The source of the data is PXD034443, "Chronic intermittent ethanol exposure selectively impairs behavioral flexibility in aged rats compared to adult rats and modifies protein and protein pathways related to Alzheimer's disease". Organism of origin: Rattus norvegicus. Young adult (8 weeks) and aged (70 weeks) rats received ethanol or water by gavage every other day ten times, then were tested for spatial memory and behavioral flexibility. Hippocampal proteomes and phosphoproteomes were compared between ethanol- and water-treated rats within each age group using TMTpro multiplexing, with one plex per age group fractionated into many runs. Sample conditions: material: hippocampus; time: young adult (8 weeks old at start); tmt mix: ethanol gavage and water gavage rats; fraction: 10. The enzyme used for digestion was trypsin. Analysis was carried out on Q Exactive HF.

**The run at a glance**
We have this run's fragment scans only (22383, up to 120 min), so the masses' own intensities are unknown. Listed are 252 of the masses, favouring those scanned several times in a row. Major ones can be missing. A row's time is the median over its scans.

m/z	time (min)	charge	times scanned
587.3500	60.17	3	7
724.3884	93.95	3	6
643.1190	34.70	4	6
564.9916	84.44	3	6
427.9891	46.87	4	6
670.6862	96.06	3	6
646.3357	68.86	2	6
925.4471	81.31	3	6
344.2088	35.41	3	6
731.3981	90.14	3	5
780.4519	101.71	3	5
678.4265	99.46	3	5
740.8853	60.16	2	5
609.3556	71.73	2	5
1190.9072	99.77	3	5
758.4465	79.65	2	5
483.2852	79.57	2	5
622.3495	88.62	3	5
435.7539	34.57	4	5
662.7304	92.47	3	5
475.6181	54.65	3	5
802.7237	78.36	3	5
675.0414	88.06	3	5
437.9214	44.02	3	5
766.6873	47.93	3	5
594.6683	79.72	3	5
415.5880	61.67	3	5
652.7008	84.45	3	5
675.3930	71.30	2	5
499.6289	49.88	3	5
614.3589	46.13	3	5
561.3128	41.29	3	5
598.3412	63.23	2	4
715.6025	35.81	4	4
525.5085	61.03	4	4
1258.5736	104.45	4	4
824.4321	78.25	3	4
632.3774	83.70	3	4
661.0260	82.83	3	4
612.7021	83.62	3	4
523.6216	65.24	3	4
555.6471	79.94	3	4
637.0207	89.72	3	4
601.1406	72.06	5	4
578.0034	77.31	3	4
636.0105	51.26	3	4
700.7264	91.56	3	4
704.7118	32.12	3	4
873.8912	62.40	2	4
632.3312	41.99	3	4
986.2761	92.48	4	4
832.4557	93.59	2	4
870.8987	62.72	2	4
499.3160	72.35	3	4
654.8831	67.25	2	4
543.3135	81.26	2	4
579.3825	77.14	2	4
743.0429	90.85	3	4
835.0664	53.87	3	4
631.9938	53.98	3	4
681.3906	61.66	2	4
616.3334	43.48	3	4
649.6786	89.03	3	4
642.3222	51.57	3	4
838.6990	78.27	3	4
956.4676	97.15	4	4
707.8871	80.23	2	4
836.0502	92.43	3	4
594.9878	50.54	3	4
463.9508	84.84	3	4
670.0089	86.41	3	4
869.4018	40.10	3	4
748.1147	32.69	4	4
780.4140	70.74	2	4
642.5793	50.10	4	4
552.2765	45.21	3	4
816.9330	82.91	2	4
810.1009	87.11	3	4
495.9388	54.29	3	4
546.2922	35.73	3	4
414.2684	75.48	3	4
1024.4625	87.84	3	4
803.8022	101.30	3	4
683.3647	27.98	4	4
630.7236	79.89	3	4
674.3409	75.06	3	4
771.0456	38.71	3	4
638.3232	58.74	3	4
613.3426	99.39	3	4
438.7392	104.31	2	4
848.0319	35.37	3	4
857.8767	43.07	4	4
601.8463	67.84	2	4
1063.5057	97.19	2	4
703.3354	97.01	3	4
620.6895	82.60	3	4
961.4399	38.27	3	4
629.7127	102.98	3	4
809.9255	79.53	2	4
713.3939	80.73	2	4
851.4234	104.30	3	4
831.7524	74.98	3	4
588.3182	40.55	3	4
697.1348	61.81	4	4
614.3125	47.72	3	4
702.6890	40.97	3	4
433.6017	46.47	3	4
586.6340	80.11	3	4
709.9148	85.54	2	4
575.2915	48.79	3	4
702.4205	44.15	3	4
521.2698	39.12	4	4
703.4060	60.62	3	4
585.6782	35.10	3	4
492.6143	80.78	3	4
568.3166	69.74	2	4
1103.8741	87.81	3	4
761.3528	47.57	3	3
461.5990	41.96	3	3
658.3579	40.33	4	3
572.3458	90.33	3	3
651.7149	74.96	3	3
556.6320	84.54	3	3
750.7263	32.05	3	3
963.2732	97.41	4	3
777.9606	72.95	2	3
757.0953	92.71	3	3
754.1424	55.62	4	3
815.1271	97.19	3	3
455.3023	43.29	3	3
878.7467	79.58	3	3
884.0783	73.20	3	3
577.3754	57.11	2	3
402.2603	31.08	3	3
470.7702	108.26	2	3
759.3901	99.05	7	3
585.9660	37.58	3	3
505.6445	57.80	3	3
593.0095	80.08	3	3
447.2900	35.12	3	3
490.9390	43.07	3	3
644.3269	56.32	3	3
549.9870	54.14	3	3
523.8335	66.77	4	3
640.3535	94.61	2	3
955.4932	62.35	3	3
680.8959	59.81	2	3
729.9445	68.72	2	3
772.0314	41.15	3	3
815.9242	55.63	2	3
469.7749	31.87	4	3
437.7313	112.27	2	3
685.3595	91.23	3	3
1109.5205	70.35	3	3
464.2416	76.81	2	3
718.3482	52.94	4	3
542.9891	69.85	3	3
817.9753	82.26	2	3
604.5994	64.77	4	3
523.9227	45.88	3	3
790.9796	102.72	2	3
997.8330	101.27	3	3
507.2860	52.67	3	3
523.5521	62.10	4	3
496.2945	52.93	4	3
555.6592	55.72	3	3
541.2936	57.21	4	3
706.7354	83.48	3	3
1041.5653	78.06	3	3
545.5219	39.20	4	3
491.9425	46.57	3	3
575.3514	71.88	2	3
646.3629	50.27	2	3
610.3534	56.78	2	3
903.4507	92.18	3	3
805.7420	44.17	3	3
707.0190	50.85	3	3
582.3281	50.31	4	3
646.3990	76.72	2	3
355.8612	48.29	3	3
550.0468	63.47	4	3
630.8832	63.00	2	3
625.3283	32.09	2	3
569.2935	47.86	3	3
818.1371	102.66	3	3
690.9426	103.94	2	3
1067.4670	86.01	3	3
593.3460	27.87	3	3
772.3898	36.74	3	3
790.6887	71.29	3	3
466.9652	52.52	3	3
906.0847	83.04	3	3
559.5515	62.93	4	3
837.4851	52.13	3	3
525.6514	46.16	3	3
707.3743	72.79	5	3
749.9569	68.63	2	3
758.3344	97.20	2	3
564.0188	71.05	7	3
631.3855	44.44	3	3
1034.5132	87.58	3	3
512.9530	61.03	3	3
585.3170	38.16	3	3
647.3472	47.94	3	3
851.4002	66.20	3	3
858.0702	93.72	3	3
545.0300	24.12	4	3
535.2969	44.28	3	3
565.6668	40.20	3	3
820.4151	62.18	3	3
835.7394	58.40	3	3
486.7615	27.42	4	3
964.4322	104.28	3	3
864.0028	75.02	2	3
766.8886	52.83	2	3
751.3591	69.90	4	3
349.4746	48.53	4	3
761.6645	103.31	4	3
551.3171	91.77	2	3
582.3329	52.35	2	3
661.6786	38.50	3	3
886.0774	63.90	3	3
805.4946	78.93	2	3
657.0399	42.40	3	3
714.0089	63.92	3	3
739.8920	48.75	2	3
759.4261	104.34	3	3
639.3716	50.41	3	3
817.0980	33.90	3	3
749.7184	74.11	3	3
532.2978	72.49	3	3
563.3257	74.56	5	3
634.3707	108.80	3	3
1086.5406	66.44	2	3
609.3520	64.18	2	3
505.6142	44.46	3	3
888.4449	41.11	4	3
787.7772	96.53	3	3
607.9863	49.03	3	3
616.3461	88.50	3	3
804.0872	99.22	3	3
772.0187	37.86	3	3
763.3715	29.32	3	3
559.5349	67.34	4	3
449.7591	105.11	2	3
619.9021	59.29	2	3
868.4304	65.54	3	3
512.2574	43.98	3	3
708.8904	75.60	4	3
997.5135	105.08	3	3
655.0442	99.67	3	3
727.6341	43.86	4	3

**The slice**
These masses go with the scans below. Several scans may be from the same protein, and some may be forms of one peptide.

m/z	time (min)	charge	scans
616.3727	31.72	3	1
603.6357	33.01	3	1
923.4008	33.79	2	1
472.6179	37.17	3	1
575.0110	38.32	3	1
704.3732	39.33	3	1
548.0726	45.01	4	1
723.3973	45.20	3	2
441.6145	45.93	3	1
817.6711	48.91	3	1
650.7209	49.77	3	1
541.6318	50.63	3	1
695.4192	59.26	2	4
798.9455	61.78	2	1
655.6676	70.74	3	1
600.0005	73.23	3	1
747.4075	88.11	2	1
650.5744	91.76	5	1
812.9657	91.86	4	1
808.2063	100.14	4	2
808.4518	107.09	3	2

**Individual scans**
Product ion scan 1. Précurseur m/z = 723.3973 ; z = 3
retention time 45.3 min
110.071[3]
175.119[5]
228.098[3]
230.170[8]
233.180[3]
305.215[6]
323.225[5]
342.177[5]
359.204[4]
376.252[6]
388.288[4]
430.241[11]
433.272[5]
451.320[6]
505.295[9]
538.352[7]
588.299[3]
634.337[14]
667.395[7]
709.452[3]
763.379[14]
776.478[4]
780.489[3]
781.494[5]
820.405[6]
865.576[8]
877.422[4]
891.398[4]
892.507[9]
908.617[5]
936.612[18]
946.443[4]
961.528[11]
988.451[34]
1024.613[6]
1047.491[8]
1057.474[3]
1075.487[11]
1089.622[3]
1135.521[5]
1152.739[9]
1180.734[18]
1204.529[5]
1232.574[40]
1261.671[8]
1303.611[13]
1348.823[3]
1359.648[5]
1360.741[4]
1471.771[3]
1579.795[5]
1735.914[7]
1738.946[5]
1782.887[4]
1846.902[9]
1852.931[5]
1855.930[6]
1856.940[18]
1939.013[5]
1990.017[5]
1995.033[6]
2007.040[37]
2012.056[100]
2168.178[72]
Labelled peaks: 175.119 y1, 359.204 y3, 430.241 y4, 891.398 y8, 988.451 y9, 1135.521 y10, 1232.574 y11, 1303.611 y12, 1735.914 y13, 433.272 b1, 865.576 b2, 936.612 b3, 1180.734 b5, 1348.823 b7, 1738.946 b10, 342.177 y3-NH3, 908.617 a3, 1152.739 a5, 2168.178 prec, 305.215 tag ion
Match: [+304.2071]-QK[+304.2071]APFPATC[+57.0215]EAPSR
Est. probability: 99%
Runners-up: n/a
Protein: Protein bassoon (Bsn, O88778)

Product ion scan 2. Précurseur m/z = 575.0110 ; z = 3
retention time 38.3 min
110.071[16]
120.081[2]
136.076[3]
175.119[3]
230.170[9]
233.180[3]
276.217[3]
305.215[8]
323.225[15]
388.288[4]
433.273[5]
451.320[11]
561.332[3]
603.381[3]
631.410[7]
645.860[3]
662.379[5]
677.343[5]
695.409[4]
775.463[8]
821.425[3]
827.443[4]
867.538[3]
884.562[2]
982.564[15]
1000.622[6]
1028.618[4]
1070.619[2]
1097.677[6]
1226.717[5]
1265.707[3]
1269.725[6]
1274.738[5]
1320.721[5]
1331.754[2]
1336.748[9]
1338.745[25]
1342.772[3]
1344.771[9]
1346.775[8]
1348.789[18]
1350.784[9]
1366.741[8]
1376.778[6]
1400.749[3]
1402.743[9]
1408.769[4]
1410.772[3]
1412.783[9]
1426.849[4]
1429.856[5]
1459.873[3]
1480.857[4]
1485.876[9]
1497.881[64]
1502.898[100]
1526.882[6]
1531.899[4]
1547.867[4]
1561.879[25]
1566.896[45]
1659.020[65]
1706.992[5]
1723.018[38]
Labelled peaks: 451.320 y1, 695.409 y3, 433.273 b1, 561.332 b2, 662.379 b3, 775.463 b4, 1028.618 b6, 631.410 y3-CH4SO, 884.562 y5-CH4SO, 1000.622 a6, 1723.018 prec, 305.215 tag ion
Match: [+304.2071]-QQTLPRPM[+15.9949]K[+304.2071]
Est. probability: 90%
Runners-up: n/a
Protein: Protein bassoon (Bsn, O88778)

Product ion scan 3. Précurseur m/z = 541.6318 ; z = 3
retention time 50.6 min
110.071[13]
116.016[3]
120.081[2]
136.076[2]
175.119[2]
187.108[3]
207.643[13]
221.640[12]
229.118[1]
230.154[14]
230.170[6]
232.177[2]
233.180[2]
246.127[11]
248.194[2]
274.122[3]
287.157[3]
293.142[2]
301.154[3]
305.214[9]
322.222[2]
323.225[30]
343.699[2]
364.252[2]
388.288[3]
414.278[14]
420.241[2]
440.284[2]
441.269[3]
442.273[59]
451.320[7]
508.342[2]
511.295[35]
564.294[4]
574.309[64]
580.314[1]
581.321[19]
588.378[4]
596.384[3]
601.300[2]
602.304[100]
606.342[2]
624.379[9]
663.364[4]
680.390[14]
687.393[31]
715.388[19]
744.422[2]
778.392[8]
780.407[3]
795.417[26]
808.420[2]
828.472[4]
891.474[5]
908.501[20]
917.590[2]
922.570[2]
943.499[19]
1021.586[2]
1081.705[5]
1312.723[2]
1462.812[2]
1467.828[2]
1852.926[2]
Labelled peaks: nothing assigned
Match: not identified

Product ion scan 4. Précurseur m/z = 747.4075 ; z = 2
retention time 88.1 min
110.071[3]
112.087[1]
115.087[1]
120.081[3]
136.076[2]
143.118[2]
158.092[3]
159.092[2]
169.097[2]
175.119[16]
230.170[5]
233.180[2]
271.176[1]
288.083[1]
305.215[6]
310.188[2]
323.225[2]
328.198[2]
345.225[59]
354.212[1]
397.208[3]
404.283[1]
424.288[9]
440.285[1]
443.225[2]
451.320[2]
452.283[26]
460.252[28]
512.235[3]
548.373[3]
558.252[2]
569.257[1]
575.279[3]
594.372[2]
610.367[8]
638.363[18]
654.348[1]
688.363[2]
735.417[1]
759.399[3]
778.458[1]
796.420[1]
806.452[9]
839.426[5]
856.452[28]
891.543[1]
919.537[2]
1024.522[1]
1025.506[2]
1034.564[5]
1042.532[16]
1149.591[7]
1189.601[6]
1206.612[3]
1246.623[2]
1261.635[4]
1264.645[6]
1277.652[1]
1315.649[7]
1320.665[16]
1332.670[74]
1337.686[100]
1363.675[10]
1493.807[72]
Labelled peaks: 175.119 y1, 345.225 y3, 460.252 y4, 575.279 y5, 688.363 y6, 759.399 y7, 856.452 y8, 1042.532 y9, 452.283 b1, 638.363 b2, 735.417 b3, 806.452 b4, 919.537 b5, 1034.564 b6, 1149.591 b7, 1206.612 b8, 158.092 y1-NH3, 271.176 y2-NH3, 328.198 y3-NH3, 443.225 y4-NH3, 558.252 y5-NH3, 839.426 y8-NH3, 1024.522 y9-H2O, 1025.506 y9-NH3, 424.288 a1, 610.367 a2, 778.458 a4, 891.543 a5, 1493.807 prec, 169.097 internal PA, 288.083 internal DDG, 397.208 internal PAID, 512.235 internal PAIDD, 569.257 internal PAIDDG, 112.087 R-NH3 immonium, 120.081 F immonium, 159.092 W immonium, 305.215 tag ion
Match: [+304.2071]-FWPAIDDGLR
Est. probability: 99%
Runners-up: n/a
Protein: 5'-3' exonuclease PLD3 (Pld3, Q5FVH2)

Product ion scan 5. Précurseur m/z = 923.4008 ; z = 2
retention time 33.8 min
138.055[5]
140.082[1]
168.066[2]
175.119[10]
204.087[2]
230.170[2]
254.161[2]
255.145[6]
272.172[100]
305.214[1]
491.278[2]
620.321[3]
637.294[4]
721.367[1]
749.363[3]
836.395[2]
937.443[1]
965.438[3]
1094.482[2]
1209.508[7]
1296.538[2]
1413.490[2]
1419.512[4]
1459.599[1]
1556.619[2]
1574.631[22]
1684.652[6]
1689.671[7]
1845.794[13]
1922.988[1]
Labelled peaks: 175.119 y1, 272.172 y2, 637.294 y5, 491.278 b2, 620.321 b3, 749.363 b4, 836.395 b5, 965.438 b6, 1094.482 b7, 1209.508 b8, 1296.538 b9, 1459.599 b10, 1574.631 b11, 254.161 y2-H2O, 255.145 y2-NH3, 1556.619 b11-H2O, 721.367 a4, 937.443 a6, 1845.794 prec, 305.214 tag ion
Match: [+304.2071]-GEEESEEDSYDPR
Est. probability: 99%
Runners-up: n/a
Protein: Protein bassoon (Bsn, O88778)

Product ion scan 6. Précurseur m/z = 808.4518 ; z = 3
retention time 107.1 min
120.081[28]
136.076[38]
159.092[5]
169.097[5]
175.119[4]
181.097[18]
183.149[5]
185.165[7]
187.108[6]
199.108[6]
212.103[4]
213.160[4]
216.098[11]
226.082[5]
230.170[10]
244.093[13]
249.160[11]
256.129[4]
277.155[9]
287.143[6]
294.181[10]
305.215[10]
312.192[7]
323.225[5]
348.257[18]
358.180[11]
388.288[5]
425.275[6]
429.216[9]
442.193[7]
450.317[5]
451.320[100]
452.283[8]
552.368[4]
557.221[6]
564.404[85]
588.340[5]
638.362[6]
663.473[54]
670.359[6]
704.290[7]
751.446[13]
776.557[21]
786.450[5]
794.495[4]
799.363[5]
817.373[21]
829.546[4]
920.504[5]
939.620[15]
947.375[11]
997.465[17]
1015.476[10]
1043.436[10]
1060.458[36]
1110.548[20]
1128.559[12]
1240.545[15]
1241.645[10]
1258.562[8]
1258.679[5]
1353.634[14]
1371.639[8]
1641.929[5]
Labelled peaks: 451.320 y1, 564.404 y2, 663.473 y3, 776.557 y4, 939.620 y5, 244.093 b2, 947.375 b9, 1060.458 b10, 1258.562 b12, 1371.639 b13, 226.082 b2-H2O, 1043.436 b10-NH3, 1240.545 b12-H2O, 1353.634 b13-H2O, 216.098 a2, 169.097 internal PA, 181.097 internal PT-H2O, 185.165 internal IV-CO, 199.108 internal PT, 213.160 internal IV, 249.160 internal IY-CO, 256.129 internal PAS, 277.155 internal IY, 294.181 internal LPT-H2O, 312.192 internal LPT, 425.275 internal LPTL, 442.193 internal PASAD, 557.221 internal PASADD, 588.340 internal PTLIY, 120.081 F immonium, 136.076 Y immonium, 305.215 tag ion
Match: NEPASADDFLPTLIYIVLK[+304.2071]
Est. probability: 99%
Runners-up: n/a
Protein: RAB guanine nucleotide exchange factor 1 (Rabgef1, A0A8I6ABA8)

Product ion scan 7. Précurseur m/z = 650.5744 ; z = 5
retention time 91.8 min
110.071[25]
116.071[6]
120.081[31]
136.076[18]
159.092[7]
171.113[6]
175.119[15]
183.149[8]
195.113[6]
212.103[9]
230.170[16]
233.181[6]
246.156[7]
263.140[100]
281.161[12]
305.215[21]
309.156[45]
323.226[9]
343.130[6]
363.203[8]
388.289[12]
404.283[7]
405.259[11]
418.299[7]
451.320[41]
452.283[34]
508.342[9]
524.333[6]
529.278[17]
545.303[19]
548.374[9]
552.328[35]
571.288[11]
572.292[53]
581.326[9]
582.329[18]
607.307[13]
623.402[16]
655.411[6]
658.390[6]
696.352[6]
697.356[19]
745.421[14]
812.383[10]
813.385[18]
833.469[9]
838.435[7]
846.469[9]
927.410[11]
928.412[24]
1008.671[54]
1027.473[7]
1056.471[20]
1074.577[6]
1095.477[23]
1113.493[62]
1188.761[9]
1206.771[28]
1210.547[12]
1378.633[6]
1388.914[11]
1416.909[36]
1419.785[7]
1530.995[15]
Labelled peaks: 175.119 y1, 246.156 y2, 545.303 y5, 658.390 y6, 745.421 y7, 846.469 y8, 1074.577 y10, 1008.671 b4, 1206.771 b6, 1416.909 b8, 529.278 y10-NH3++, 1188.761 b6-H2O, 548.374 a3, 1388.914 a8, 305.215 tag ion
Match: [+304.2071]-TAVK[+304.2071]PTPIILTDQGMDLTSLAVEAR
Est. probability: 90%
Runners-up: n/a
Protein: Protein bassoon (Bsn, O88778)

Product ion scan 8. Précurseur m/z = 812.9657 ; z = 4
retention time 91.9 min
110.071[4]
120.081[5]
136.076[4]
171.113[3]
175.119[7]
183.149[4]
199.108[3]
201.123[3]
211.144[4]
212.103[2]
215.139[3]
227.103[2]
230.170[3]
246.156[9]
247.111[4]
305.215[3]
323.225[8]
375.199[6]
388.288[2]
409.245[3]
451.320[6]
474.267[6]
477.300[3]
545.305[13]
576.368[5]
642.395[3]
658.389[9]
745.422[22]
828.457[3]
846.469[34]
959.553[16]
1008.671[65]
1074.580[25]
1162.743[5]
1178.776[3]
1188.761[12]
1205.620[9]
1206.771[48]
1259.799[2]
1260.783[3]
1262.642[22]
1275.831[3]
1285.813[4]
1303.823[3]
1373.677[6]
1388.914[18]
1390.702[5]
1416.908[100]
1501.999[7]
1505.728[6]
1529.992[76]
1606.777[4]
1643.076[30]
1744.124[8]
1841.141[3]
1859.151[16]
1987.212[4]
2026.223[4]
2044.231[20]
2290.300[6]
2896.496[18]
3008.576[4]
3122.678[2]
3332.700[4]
The same neutral mass as scan 7, at another charge and at about the same time. The peaks in common include that scan's b8, y1, y2, y5, y6, y7, y8 and y10.
Labelled peaks: 175.119 y1, 246.156 y2, 375.199 y3, 474.267 y4, 545.305 y5, 658.389 y6, 745.422 y7, 846.469 y8, 959.553 y9, 1074.580 y10, 1205.620 y11, 1262.642 y12, 1390.702 y13, 1505.728 y14, 1606.777 y15, 477.300 b2, 576.368 b3, 1008.671 b4, 1206.771 b6, 1303.823 b7, 1416.908 b8, 1529.992 b9, 1643.076 b10, 1744.124 b11, 1859.151 b12, 1987.212 b13, 2044.231 b14, 2290.300 b16, 828.457 y8-H2O, 1373.677 y13-NH3, 1188.761 b6-H2O, 1285.813 b7-H2O, 1841.141 b12-H2O, 2026.223 b14-H2O, 1178.776 a6, 1275.831 a7, 1388.914 a8, 1501.999 a9, 171.113 internal AV, 183.149 internal PI-CO, 199.108 internal PT, 201.123 internal SL, 211.144 internal PI, 215.139 internal LT, 409.245 internal PTPI, 305.215 tag ion
Match: [+304.2071]-TAVK[+304.2071]PTPIILTDQGMDLTSLAVEAR
Est. probability: 99%
Runners-up: n/a
Protein: Protein bassoon (Bsn, O88778)

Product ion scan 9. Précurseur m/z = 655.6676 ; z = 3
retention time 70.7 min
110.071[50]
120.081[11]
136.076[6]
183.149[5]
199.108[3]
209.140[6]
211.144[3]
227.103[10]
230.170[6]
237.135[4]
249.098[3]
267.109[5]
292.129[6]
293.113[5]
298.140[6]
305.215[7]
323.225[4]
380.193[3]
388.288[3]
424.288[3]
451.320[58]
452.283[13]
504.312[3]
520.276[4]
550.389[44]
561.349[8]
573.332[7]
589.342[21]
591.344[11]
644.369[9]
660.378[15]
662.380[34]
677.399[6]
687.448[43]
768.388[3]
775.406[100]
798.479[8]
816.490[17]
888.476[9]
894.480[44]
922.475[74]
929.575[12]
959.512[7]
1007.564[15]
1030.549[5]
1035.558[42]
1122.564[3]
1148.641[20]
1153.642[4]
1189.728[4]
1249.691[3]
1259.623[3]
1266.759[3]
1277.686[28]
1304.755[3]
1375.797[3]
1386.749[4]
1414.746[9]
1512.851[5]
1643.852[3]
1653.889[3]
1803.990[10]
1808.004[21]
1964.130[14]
Labelled peaks: 520.276 y4, 504.312 b3, 591.344 b4, 662.380 b5, 888.476 b7, 959.512 b8, 1030.549 b9, 292.129 y2-H2O, 293.113 y2-NH3, 573.332 b4-H2O, 644.369 b5-H2O, 136.076 Y immonium, 305.215 tag ion
Match: [+304.2071]-AGASAPEAAGSAEAPLQY
Est. probability: 90%
Runners-up: n/a
Protein: Mitochondrial import inner membrane translocase subunit Tim22 (Timm22, Q9JKW1)

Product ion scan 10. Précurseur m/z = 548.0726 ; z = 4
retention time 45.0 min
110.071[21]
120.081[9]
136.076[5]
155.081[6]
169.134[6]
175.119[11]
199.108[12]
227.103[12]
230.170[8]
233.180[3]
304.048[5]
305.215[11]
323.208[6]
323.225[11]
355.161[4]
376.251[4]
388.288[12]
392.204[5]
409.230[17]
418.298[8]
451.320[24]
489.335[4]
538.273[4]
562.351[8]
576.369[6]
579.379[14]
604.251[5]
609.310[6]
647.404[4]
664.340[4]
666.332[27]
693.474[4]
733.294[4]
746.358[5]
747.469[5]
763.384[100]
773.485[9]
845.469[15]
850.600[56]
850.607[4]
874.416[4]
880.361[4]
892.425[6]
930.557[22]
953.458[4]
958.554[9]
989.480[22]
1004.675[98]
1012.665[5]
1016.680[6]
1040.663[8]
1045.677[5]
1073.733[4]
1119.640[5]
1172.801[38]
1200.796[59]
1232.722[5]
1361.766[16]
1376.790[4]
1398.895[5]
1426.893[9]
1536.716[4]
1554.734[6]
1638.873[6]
Labelled peaks: 175.119 y1, 409.230 y3, 538.273 y4, 609.310 y5, 666.332 y6, 763.384 y7, 892.425 y8, 989.480 y9, 418.298 b1, 850.600 b2, 1004.675 b4, 1200.796 b6, 1426.893 b8, 392.204 y3-NH3, 746.358 y7-NH3, 874.416 y8-H2O, 1172.801 a6, 1398.895 a8, 155.081 internal PG, 199.108 internal PE-CO, 227.103 internal PE, 355.161 internal EPGA, 110.071 H immonium, 305.215 tag ion
Match: [+304.2071]-LK[+304.2071]PGPVPEPGAEPHR
Est. probability: 99%
Runners-up: n/a
Protein: Protein bassoon (Bsn, O88778)

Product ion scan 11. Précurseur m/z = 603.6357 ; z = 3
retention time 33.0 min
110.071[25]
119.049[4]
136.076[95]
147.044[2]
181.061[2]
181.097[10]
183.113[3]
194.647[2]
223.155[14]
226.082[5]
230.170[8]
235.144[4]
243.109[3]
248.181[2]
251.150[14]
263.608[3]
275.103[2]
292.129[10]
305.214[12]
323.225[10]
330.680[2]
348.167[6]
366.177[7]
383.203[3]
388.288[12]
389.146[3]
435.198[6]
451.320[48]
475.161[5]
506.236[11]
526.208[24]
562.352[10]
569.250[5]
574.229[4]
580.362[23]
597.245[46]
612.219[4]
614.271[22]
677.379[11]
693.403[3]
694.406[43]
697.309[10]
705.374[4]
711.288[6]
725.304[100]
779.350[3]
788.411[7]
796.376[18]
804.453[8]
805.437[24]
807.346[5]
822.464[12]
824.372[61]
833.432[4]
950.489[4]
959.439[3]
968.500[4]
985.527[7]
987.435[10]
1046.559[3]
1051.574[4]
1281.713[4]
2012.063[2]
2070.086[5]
Labelled peaks: 451.320 y1, 580.362 y2, 694.406 y3, 822.464 y4, 985.527 y5, 251.150 b2, 366.177 b3, 526.208 b4, 263.608 b4++, 597.245 b5, 725.304 b6, 824.372 b7, 987.435 b8, 562.352 y2-H2O, 677.379 y3-NH3, 804.453 y4-H2O, 805.437 y4-NH3, 968.500 y5-NH3, 348.167 b3-H2O, 807.346 b7-NH3, 223.155 a2, 569.250 a5, 697.309 a6, 796.376 a7, 959.439 a8, 243.109 internal QN, 292.129 internal YQ, 389.146 internal IDC[+57.0215], 475.161 internal DC[+57.0215]AQ, 110.071 H immonium, 136.076 Y immonium, 305.214 tag ion
Match: HIDC[+57.0215]AQVYQNEK[+304.2071]
Est. probability: 99%
Runners-up: n/a
Protein: Aldo-keto reductase family 1 member B1 (Akr1b1, P07943)

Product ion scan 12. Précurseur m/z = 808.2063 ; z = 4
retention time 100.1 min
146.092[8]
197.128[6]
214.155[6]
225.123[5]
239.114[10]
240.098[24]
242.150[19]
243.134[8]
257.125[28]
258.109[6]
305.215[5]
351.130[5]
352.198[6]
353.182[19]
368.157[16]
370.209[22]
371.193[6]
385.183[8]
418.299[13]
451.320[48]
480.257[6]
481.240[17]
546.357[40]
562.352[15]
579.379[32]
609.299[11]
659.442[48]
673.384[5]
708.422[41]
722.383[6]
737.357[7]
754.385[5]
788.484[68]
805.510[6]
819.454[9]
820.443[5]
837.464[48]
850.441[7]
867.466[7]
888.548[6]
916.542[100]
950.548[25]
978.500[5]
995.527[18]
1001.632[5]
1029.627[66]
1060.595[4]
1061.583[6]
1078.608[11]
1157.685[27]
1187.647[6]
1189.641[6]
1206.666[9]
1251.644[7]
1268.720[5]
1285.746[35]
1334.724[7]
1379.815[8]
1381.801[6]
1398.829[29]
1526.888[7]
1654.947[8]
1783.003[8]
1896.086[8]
Labelled peaks: 451.320 y1, 579.379 y2, 708.422 y3, 837.464 y4, 950.548 y5, 1078.608 y6, 1206.666 y7, 1334.724 y8, 418.299 b1, 546.357 b2, 659.442 b3, 788.484 b4, 916.542 b5, 1029.627 b6, 1157.685 b7, 1285.746 b8, 1398.829 b9, 1526.888 b10, 1654.947 b11, 1783.003 b12, 1896.086 b13, 562.352 y2-NH3, 819.454 y4-H2O, 820.443 y4-NH3, 1060.595 y6-H2O, 1061.583 y6-NH3, 1189.641 y7-NH3, 1268.720 b8-NH3, 1381.801 b9-NH3, 888.548 a5, 1001.632 a6, 214.155 internal QL-CO, 225.123 internal LE-H2O, 240.098 internal EQ-H2O, 242.150 internal QL, 243.134 internal LE, 257.125 internal QQ, 258.109 internal EQ, 353.182 internal QLE-H2O, 370.209 internal QIQ, 371.193 internal QLE, 385.183 internal QQQ, 305.215 tag ion
Match: [+304.2071]-LQLEQIQQLQQQLQQQLEEQK[+304.2071]
Est. probability: 99%
Runners-up: n/a
Protein: Protein bassoon (Bsn, O88778)

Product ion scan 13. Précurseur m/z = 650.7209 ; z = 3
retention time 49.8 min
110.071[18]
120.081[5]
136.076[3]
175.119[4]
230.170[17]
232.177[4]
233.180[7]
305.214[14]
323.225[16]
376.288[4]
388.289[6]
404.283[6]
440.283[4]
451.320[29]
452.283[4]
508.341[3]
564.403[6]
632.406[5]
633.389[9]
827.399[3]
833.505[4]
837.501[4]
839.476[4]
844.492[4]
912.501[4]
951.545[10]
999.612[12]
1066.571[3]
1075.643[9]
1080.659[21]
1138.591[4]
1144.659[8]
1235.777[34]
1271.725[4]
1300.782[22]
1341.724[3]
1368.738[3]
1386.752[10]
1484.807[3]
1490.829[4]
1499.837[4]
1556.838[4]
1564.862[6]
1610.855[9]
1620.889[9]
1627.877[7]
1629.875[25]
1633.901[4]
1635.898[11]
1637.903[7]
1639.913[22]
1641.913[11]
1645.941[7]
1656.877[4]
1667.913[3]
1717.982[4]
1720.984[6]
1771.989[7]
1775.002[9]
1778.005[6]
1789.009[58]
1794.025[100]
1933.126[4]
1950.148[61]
Labelled peaks: 451.320 y1, 564.403 y2, 837.501 y5, 951.545 y6, 1066.571 y7, 452.283 b1, 999.612 b3, 1386.752 b7, 1499.837 b8, 1368.738 b7-H2O, 1950.148 prec, 120.081 F immonium, 305.214 tag ion
Match: [+304.2071]-FK[+304.2071]DNGESIK[+304.2071]
Est. probability: 90%
Runners-up: n/a
Protein: A-kinase anchor protein 6 (Akap6, Q9WVC7)

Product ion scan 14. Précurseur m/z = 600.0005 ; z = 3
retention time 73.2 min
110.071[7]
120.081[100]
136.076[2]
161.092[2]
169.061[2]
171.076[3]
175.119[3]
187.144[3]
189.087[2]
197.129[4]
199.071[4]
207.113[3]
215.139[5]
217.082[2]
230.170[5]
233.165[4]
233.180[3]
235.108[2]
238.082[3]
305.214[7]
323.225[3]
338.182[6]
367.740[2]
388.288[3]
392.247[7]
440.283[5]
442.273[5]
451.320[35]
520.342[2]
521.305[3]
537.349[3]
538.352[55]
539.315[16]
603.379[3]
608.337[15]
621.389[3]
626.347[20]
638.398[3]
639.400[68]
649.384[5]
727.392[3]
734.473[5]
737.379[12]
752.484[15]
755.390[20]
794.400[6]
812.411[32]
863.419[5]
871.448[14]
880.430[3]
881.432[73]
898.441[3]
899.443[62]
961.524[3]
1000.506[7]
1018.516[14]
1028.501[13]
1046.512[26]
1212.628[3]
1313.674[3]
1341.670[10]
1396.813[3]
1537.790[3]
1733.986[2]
Labelled peaks: 451.320 y1, 538.352 y2, 639.400 y3, 752.484 y4, 392.247 b1, 539.315 b2, 626.347 b3, 755.390 b4, 812.411 b5, 899.443 b6, 1046.512 b7, 520.342 y2-H2O, 621.389 y3-H2O, 734.473 y4-H2O, 367.740 y4-H2O++, 521.305 b2-H2O, 608.337 b3-H2O, 737.379 b4-H2O, 794.400 b5-H2O, 881.432 b6-H2O, 1028.501 b7-H2O, 727.392 a4, 871.448 a6, 1018.516 a7, 161.092 internal TS-CO, 171.076 internal TS-H2O, 187.144 internal LT-CO, 189.087 internal TS, 197.129 internal LT-H2O, 199.071 internal SE-H2O, 207.113 internal FS-CO, 215.139 internal LT, 217.082 internal SE, 235.108 internal FS, 120.081 F immonium, 305.214 tag ion
Match: [+304.2071]-SFSEGSFLTSK[+304.2071]
Est. probability: 99%
Runners-up: n/a
Protein: Oxysterol-binding protein (Osbp2, D3ZHG4)

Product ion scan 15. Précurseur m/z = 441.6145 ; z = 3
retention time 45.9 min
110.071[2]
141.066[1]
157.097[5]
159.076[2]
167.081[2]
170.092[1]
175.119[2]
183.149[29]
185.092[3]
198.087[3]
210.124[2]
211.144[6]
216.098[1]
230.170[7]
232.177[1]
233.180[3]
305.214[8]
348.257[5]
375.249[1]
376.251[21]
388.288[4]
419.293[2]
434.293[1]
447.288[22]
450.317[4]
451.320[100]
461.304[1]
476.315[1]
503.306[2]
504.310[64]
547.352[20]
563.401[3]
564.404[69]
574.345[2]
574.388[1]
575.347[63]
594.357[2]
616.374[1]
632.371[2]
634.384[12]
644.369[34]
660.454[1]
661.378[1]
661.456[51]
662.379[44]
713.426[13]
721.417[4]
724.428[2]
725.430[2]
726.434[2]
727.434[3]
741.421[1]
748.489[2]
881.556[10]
Labelled peaks: 451.320 y1, 564.404 y2, 661.456 y3, 748.489 y4, 376.251 b1, 447.288 b2, 504.310 b3, 575.347 b4, 662.379 b5, 434.293 y1-NH3, 644.369 b5-H2O, 741.421 b6-H2O, 348.257 a1, 419.293 a2, 476.315 a3, 547.352 a4, 634.384 a5, 141.066 internal AS-H2O, 157.097 internal SP-CO, 159.076 internal AS, 167.081 internal SP-H2O, 183.149 internal PL-CO, 185.092 internal SP, 198.087 internal GAS-H2O, 211.144 internal PL, 216.098 internal GAS, 305.214 tag ion
Match: [+304.2071]-AAGASPLK[+304.2071]
Est. probability: 99%
Runners-up: n/a
Protein: Protein bassoon (Bsn, O88778)

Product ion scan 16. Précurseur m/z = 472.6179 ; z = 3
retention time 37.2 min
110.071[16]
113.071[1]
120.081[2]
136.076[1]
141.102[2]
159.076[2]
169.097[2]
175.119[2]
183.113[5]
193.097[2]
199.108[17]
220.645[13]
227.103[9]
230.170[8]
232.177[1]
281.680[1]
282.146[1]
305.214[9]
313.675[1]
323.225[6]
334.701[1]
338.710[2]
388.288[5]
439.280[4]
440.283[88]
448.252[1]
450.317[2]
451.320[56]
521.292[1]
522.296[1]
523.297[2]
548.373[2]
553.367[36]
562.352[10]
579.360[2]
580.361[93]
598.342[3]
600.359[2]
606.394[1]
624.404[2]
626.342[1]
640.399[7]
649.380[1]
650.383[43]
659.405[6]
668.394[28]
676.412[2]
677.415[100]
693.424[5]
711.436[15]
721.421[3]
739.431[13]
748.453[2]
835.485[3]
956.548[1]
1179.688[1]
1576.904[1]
Labelled peaks: 451.320 y1, 580.361 y2, 677.415 y3, 748.453 y4, 835.485 y5, 668.394 b3, 739.431 b4, 562.352 y2-H2O, 281.680 y2-H2O++, 659.405 y3-H2O, 650.383 b3-H2O, 721.421 b4-H2O, 440.283 a1, 553.367 a2, 640.399 a3, 711.436 a4, 141.102 internal AP-CO, 159.076 internal SA, 169.097 internal AP, 199.108 internal PE-CO, 227.103 internal PE, 136.076 Y immonium, 305.214 tag ion
Match: [+304.2071]-YISAPEK[+304.2071]
Est. probability: 99%
Runners-up: n/a
Protein: Protein bassoon (Bsn, O88778)

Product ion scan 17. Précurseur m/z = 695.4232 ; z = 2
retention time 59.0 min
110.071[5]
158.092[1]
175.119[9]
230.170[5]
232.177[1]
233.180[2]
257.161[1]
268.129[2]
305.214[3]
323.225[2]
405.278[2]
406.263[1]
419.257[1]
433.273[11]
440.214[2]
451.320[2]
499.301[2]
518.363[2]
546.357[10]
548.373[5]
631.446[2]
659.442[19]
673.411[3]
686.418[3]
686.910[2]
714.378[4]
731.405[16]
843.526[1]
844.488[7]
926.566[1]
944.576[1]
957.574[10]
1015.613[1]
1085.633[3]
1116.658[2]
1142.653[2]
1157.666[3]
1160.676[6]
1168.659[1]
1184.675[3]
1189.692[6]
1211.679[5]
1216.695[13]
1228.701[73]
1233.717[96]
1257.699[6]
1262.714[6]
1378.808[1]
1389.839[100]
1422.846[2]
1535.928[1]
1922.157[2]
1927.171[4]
Labelled peaks: 175.119 y1, 731.405 y7, 844.488 y8, 957.574 y9, 433.273 b1, 546.357 b2, 659.442 b3, 843.526 b5, 944.576 b6, 1015.613 b7, 1116.658 b8, 158.092 y1-NH3, 257.161 y2-NH3, 714.378 y7-NH3, 926.566 b6-H2O, 405.278 a1, 518.363 a2, 631.446 a3, 686.418 prec-H2O++, 686.910 prec-NH3++, 1389.839 prec, 305.214 tag ion
Match: [+304.2071]-QLLPSTATVR
Est. probability: 99%
Runners-up: n/a
Protein: Protein bassoon (Bsn, O88778)

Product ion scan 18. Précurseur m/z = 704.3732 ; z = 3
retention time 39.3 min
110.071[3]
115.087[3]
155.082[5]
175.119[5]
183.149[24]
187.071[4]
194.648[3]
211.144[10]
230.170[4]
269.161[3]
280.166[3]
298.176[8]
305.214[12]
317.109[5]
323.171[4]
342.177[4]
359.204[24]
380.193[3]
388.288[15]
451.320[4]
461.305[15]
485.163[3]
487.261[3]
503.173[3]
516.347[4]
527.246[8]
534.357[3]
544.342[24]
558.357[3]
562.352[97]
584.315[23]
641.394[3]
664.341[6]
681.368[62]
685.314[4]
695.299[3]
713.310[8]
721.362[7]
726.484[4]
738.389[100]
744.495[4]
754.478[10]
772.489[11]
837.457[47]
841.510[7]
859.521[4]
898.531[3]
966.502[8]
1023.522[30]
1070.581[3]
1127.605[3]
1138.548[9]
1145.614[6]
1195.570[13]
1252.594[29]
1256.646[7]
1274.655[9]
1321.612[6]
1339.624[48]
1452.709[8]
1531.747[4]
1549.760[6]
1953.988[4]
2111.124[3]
Labelled peaks: 175.119 y1, 359.204 y3, 487.261 y4, 584.315 y5, 681.368 y6, 738.389 y7, 837.457 y8, 966.502 y9, 1023.522 y10, 1138.548 y11, 1195.570 y12, 1252.594 y13, 1339.624 y14, 1452.709 y15, 1549.760 y16, 562.352 b2, 772.489 b4, 859.521 b5, 1145.614 b9, 1274.655 b10, 342.177 y3-NH3, 664.341 y6-NH3, 721.362 y7-NH3, 1321.612 y14-H2O, 1531.747 y16-H2O, 544.342 b2-H2O, 641.394 b3-H2O, 754.478 b4-H2O, 841.510 b5-H2O, 898.531 b6-H2O, 1070.581 b8-H2O, 1127.605 b9-H2O, 1256.646 b10-H2O, 534.357 a2, 744.495 a4, 155.082 internal GP, 183.149 internal PL-CO, 187.071 internal GE, 211.144 internal PL, 280.166 internal PLS-H2O, 298.176 internal PLS, 317.109 internal SGGD, 323.171 internal PPQ, 380.193 internal GPPQ, 527.246 internal PLSGGD, 305.214 tag ion
Match: EK[+304.2071]PLSGGDGEVGPPQPSR
Est. probability: 99%
Runners-up: n/a
Protein: Protein bassoon (Bsn, O88778)

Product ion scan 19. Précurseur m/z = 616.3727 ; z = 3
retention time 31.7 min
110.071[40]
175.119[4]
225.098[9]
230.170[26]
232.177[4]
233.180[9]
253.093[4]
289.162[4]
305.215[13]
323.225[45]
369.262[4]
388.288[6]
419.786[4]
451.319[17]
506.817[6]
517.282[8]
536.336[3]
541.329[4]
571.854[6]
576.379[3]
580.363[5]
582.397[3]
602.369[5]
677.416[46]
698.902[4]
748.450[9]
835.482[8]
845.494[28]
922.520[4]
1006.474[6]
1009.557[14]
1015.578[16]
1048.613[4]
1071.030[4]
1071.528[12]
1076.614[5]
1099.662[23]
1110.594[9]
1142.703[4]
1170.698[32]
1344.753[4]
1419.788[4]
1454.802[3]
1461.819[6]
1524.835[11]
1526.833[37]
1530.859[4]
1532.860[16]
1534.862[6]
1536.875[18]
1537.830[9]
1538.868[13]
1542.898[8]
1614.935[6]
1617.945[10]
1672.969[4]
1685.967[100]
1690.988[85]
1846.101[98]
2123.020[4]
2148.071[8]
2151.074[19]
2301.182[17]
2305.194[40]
Labelled peaks: 451.319 y1, 580.363 y2, 677.416 y3, 748.450 y4, 835.482 y5, 922.520 y6, 1009.557 y7, 1110.594 y8, 369.262 b1++, 419.786 b2++, 506.817 b4++, 1099.662 b5, 1170.698 b6, 698.902 b8++, 541.329 b5-H2O++, 1142.703 a6, 305.215 tag ion
Match: [+304.2071]-K[+304.2071]TSSSAPEK[+304.2071]
Est. probability: 99%
Runners-up: n/a
Protein: Protein bassoon (Bsn, O88778)

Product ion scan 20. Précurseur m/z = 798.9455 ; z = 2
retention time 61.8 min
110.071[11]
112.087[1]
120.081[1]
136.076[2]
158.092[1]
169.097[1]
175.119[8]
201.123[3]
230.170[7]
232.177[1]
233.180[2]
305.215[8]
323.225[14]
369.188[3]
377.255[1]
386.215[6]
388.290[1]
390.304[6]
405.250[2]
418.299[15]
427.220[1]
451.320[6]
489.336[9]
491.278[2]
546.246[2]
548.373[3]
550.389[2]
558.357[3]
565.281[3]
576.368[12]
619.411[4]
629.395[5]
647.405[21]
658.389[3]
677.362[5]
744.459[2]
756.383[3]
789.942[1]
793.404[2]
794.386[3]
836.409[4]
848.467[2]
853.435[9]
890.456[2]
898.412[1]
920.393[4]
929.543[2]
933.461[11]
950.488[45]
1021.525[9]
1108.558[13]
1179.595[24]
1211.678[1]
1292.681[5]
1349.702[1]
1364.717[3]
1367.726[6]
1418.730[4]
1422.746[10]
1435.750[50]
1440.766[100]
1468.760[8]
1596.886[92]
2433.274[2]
Labelled peaks: 175.119 y1, 386.215 y4, 546.246 y5, 756.383 y7, 853.435 y8, 427.220 y8++, 950.488 y9, 1021.525 y10, 1108.558 y11, 1179.595 y12, 418.299 b1, 489.336 b2, 576.368 b3, 647.405 b4, 744.459 b5, 1211.678 b9, 158.092 y1-NH3, 369.188 y4-NH3, 836.409 y8-NH3, 933.461 y9-NH3, 558.357 b3-H2O, 629.395 b4-H2O, 390.304 a1, 548.373 a3, 619.411 a4, 789.942 prec-H2O++, 1596.886 prec, 405.250 internal PPPL, 565.281 internal PPPLC[+57.0215], 112.087 R-NH3 immonium, 305.215 tag ion
Match: [+304.2071]-LASAPPPLC[+57.0215]PGGR
Est. probability: 99%
Runners-up: n/a
Protein: 5'-3' exonuclease PLD3 (Pld3, Q5FVH2)

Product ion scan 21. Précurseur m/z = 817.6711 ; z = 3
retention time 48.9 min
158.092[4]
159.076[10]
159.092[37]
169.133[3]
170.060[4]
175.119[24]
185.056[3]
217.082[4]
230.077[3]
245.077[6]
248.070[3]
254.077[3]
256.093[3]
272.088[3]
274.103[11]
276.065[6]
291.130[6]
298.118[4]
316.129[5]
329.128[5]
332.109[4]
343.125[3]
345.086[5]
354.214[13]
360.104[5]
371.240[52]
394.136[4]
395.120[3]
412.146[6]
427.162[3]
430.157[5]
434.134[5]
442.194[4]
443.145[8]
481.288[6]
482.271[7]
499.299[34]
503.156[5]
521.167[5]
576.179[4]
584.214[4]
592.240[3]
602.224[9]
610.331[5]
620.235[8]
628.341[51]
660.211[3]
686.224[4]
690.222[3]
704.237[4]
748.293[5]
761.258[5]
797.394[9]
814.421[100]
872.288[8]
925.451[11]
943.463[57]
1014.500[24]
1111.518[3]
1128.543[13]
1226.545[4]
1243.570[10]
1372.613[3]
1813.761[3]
Labelled peaks: 175.119 y1, 371.240 y3, 499.299 y4, 628.341 y5, 814.421 y6, 943.463 y7, 1014.500 y8, 1128.543 y9, 1243.570 y10, 1372.613 y11, 159.076 b2, 274.103 b3, 434.134 b4, 521.167 b5, 620.235 b6, 748.293 b7, 158.092 y1-NH3, 354.214 y3-NH3, 481.288 y4-H2O, 482.271 y4-NH3, 610.331 y5-H2O, 797.394 y6-NH3, 925.451 y7-H2O, 1111.518 y9-NH3, 1226.545 y10-NH3, 1813.761 y15-H2O, 256.093 b3-H2O, 503.156 b5-H2O, 602.224 b6-H2O, 592.240 a6, 217.082 internal TD, 230.077 internal DN, 245.077 internal DE, 248.070 internal C[+57.0215]S, 276.065 internal DC[+57.0215], 298.118 internal EW-H2O, 316.129 internal EW, 332.109 internal TDD, 360.104 internal DDE, 430.157 internal EDNA, 159.092 W immonium
Match: SADC[+57.0215]SVQTDDEDNAEWEQPVR
Est. probability: 99%
Runners-up: n/a
Protein: Protein bassoon (Bsn, O88778)

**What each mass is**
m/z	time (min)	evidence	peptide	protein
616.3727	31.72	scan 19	[+304.2071]-K[+304.2071]TSSSAPEK[+304.2071]	Bsn
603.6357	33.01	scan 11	HIDC[+57.0215]AQVYQNEK[+304.2071]	Akr1b1
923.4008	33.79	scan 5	[+304.2071]-GEEESEEDSYDPR	Bsn
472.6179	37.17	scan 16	[+304.2071]-YISAPEK[+304.2071]	Bsn
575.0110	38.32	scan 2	[+304.2071]-QQTLPRPM[+15.9949]K[+304.2071]	Bsn
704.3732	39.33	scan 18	EK[+304.2071]PLSGGDGEVGPPQPSR	Bsn
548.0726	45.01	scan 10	[+304.2071]-LK[+304.2071]PGPVPEPGAEPHR	Bsn
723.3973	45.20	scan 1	[+304.2071]-QK[+304.2071]APFPATC[+57.0215]EAPSR	Bsn
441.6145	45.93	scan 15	[+304.2071]-AAGASPLK[+304.2071]	Bsn
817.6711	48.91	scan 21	SADC[+57.0215]SVQTDDEDNAEWEQPVR	Bsn
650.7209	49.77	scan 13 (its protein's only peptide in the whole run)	[+304.2071]-FK[+304.2071]DNGESIK[+304.2071]	Akap6 (rests on one peptide)
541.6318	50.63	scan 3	unknown	-
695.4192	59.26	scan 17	[+304.2071]-QLLPSTATVR	Bsn
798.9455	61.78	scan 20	[+304.2071]-LASAPPPLC[+57.0215]PGGR	Pld3
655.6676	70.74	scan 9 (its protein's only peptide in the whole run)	[+304.2071]-AGASAPEAAGSAEAPLQY	Timm22 (rests on one peptide)
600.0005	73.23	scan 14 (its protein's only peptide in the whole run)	[+304.2071]-SFSEGSFLTSK[+304.2071]	Osbp2 (rests on one peptide)
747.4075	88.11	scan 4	[+304.2071]-FWPAIDDGLR	Pld3
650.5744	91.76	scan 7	[+304.2071]-TAVK[+304.2071]PTPIILTDQGMDLTSLAVEAR	Bsn
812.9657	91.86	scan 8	[+304.2071]-TAVK[+304.2071]PTPIILTDQGMDLTSLAVEAR	Bsn
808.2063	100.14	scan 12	[+304.2071]-LQLEQIQQLQQQLQQQLEEQK[+304.2071]	Bsn
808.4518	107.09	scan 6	NEPASADDFLPTLIYIVLK[+304.2071]	Rabgef1

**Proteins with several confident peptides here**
- Scans 1, 2, 5, 7, 8, 10, 12, 15, 16, 17, 18, 19 and 21: 12 peptides of Protein bassoon (Bsn, O88778). These scans cover residues 544-551, 597-605, 1444-1461, 1661-1685, 1822-1836, 2172-2181, 2444-2464, 2467-2480, 2601-2621, 2697-2703, 2830-2838 and 3282-3294 of its 3938 residues.
- Scans 4 and 20: 2 peptides of 5'-3' exonuclease PLD3 (Pld3, Q5FVH2). These scans cover residues 290-302 and 339-348 of its 488 residues.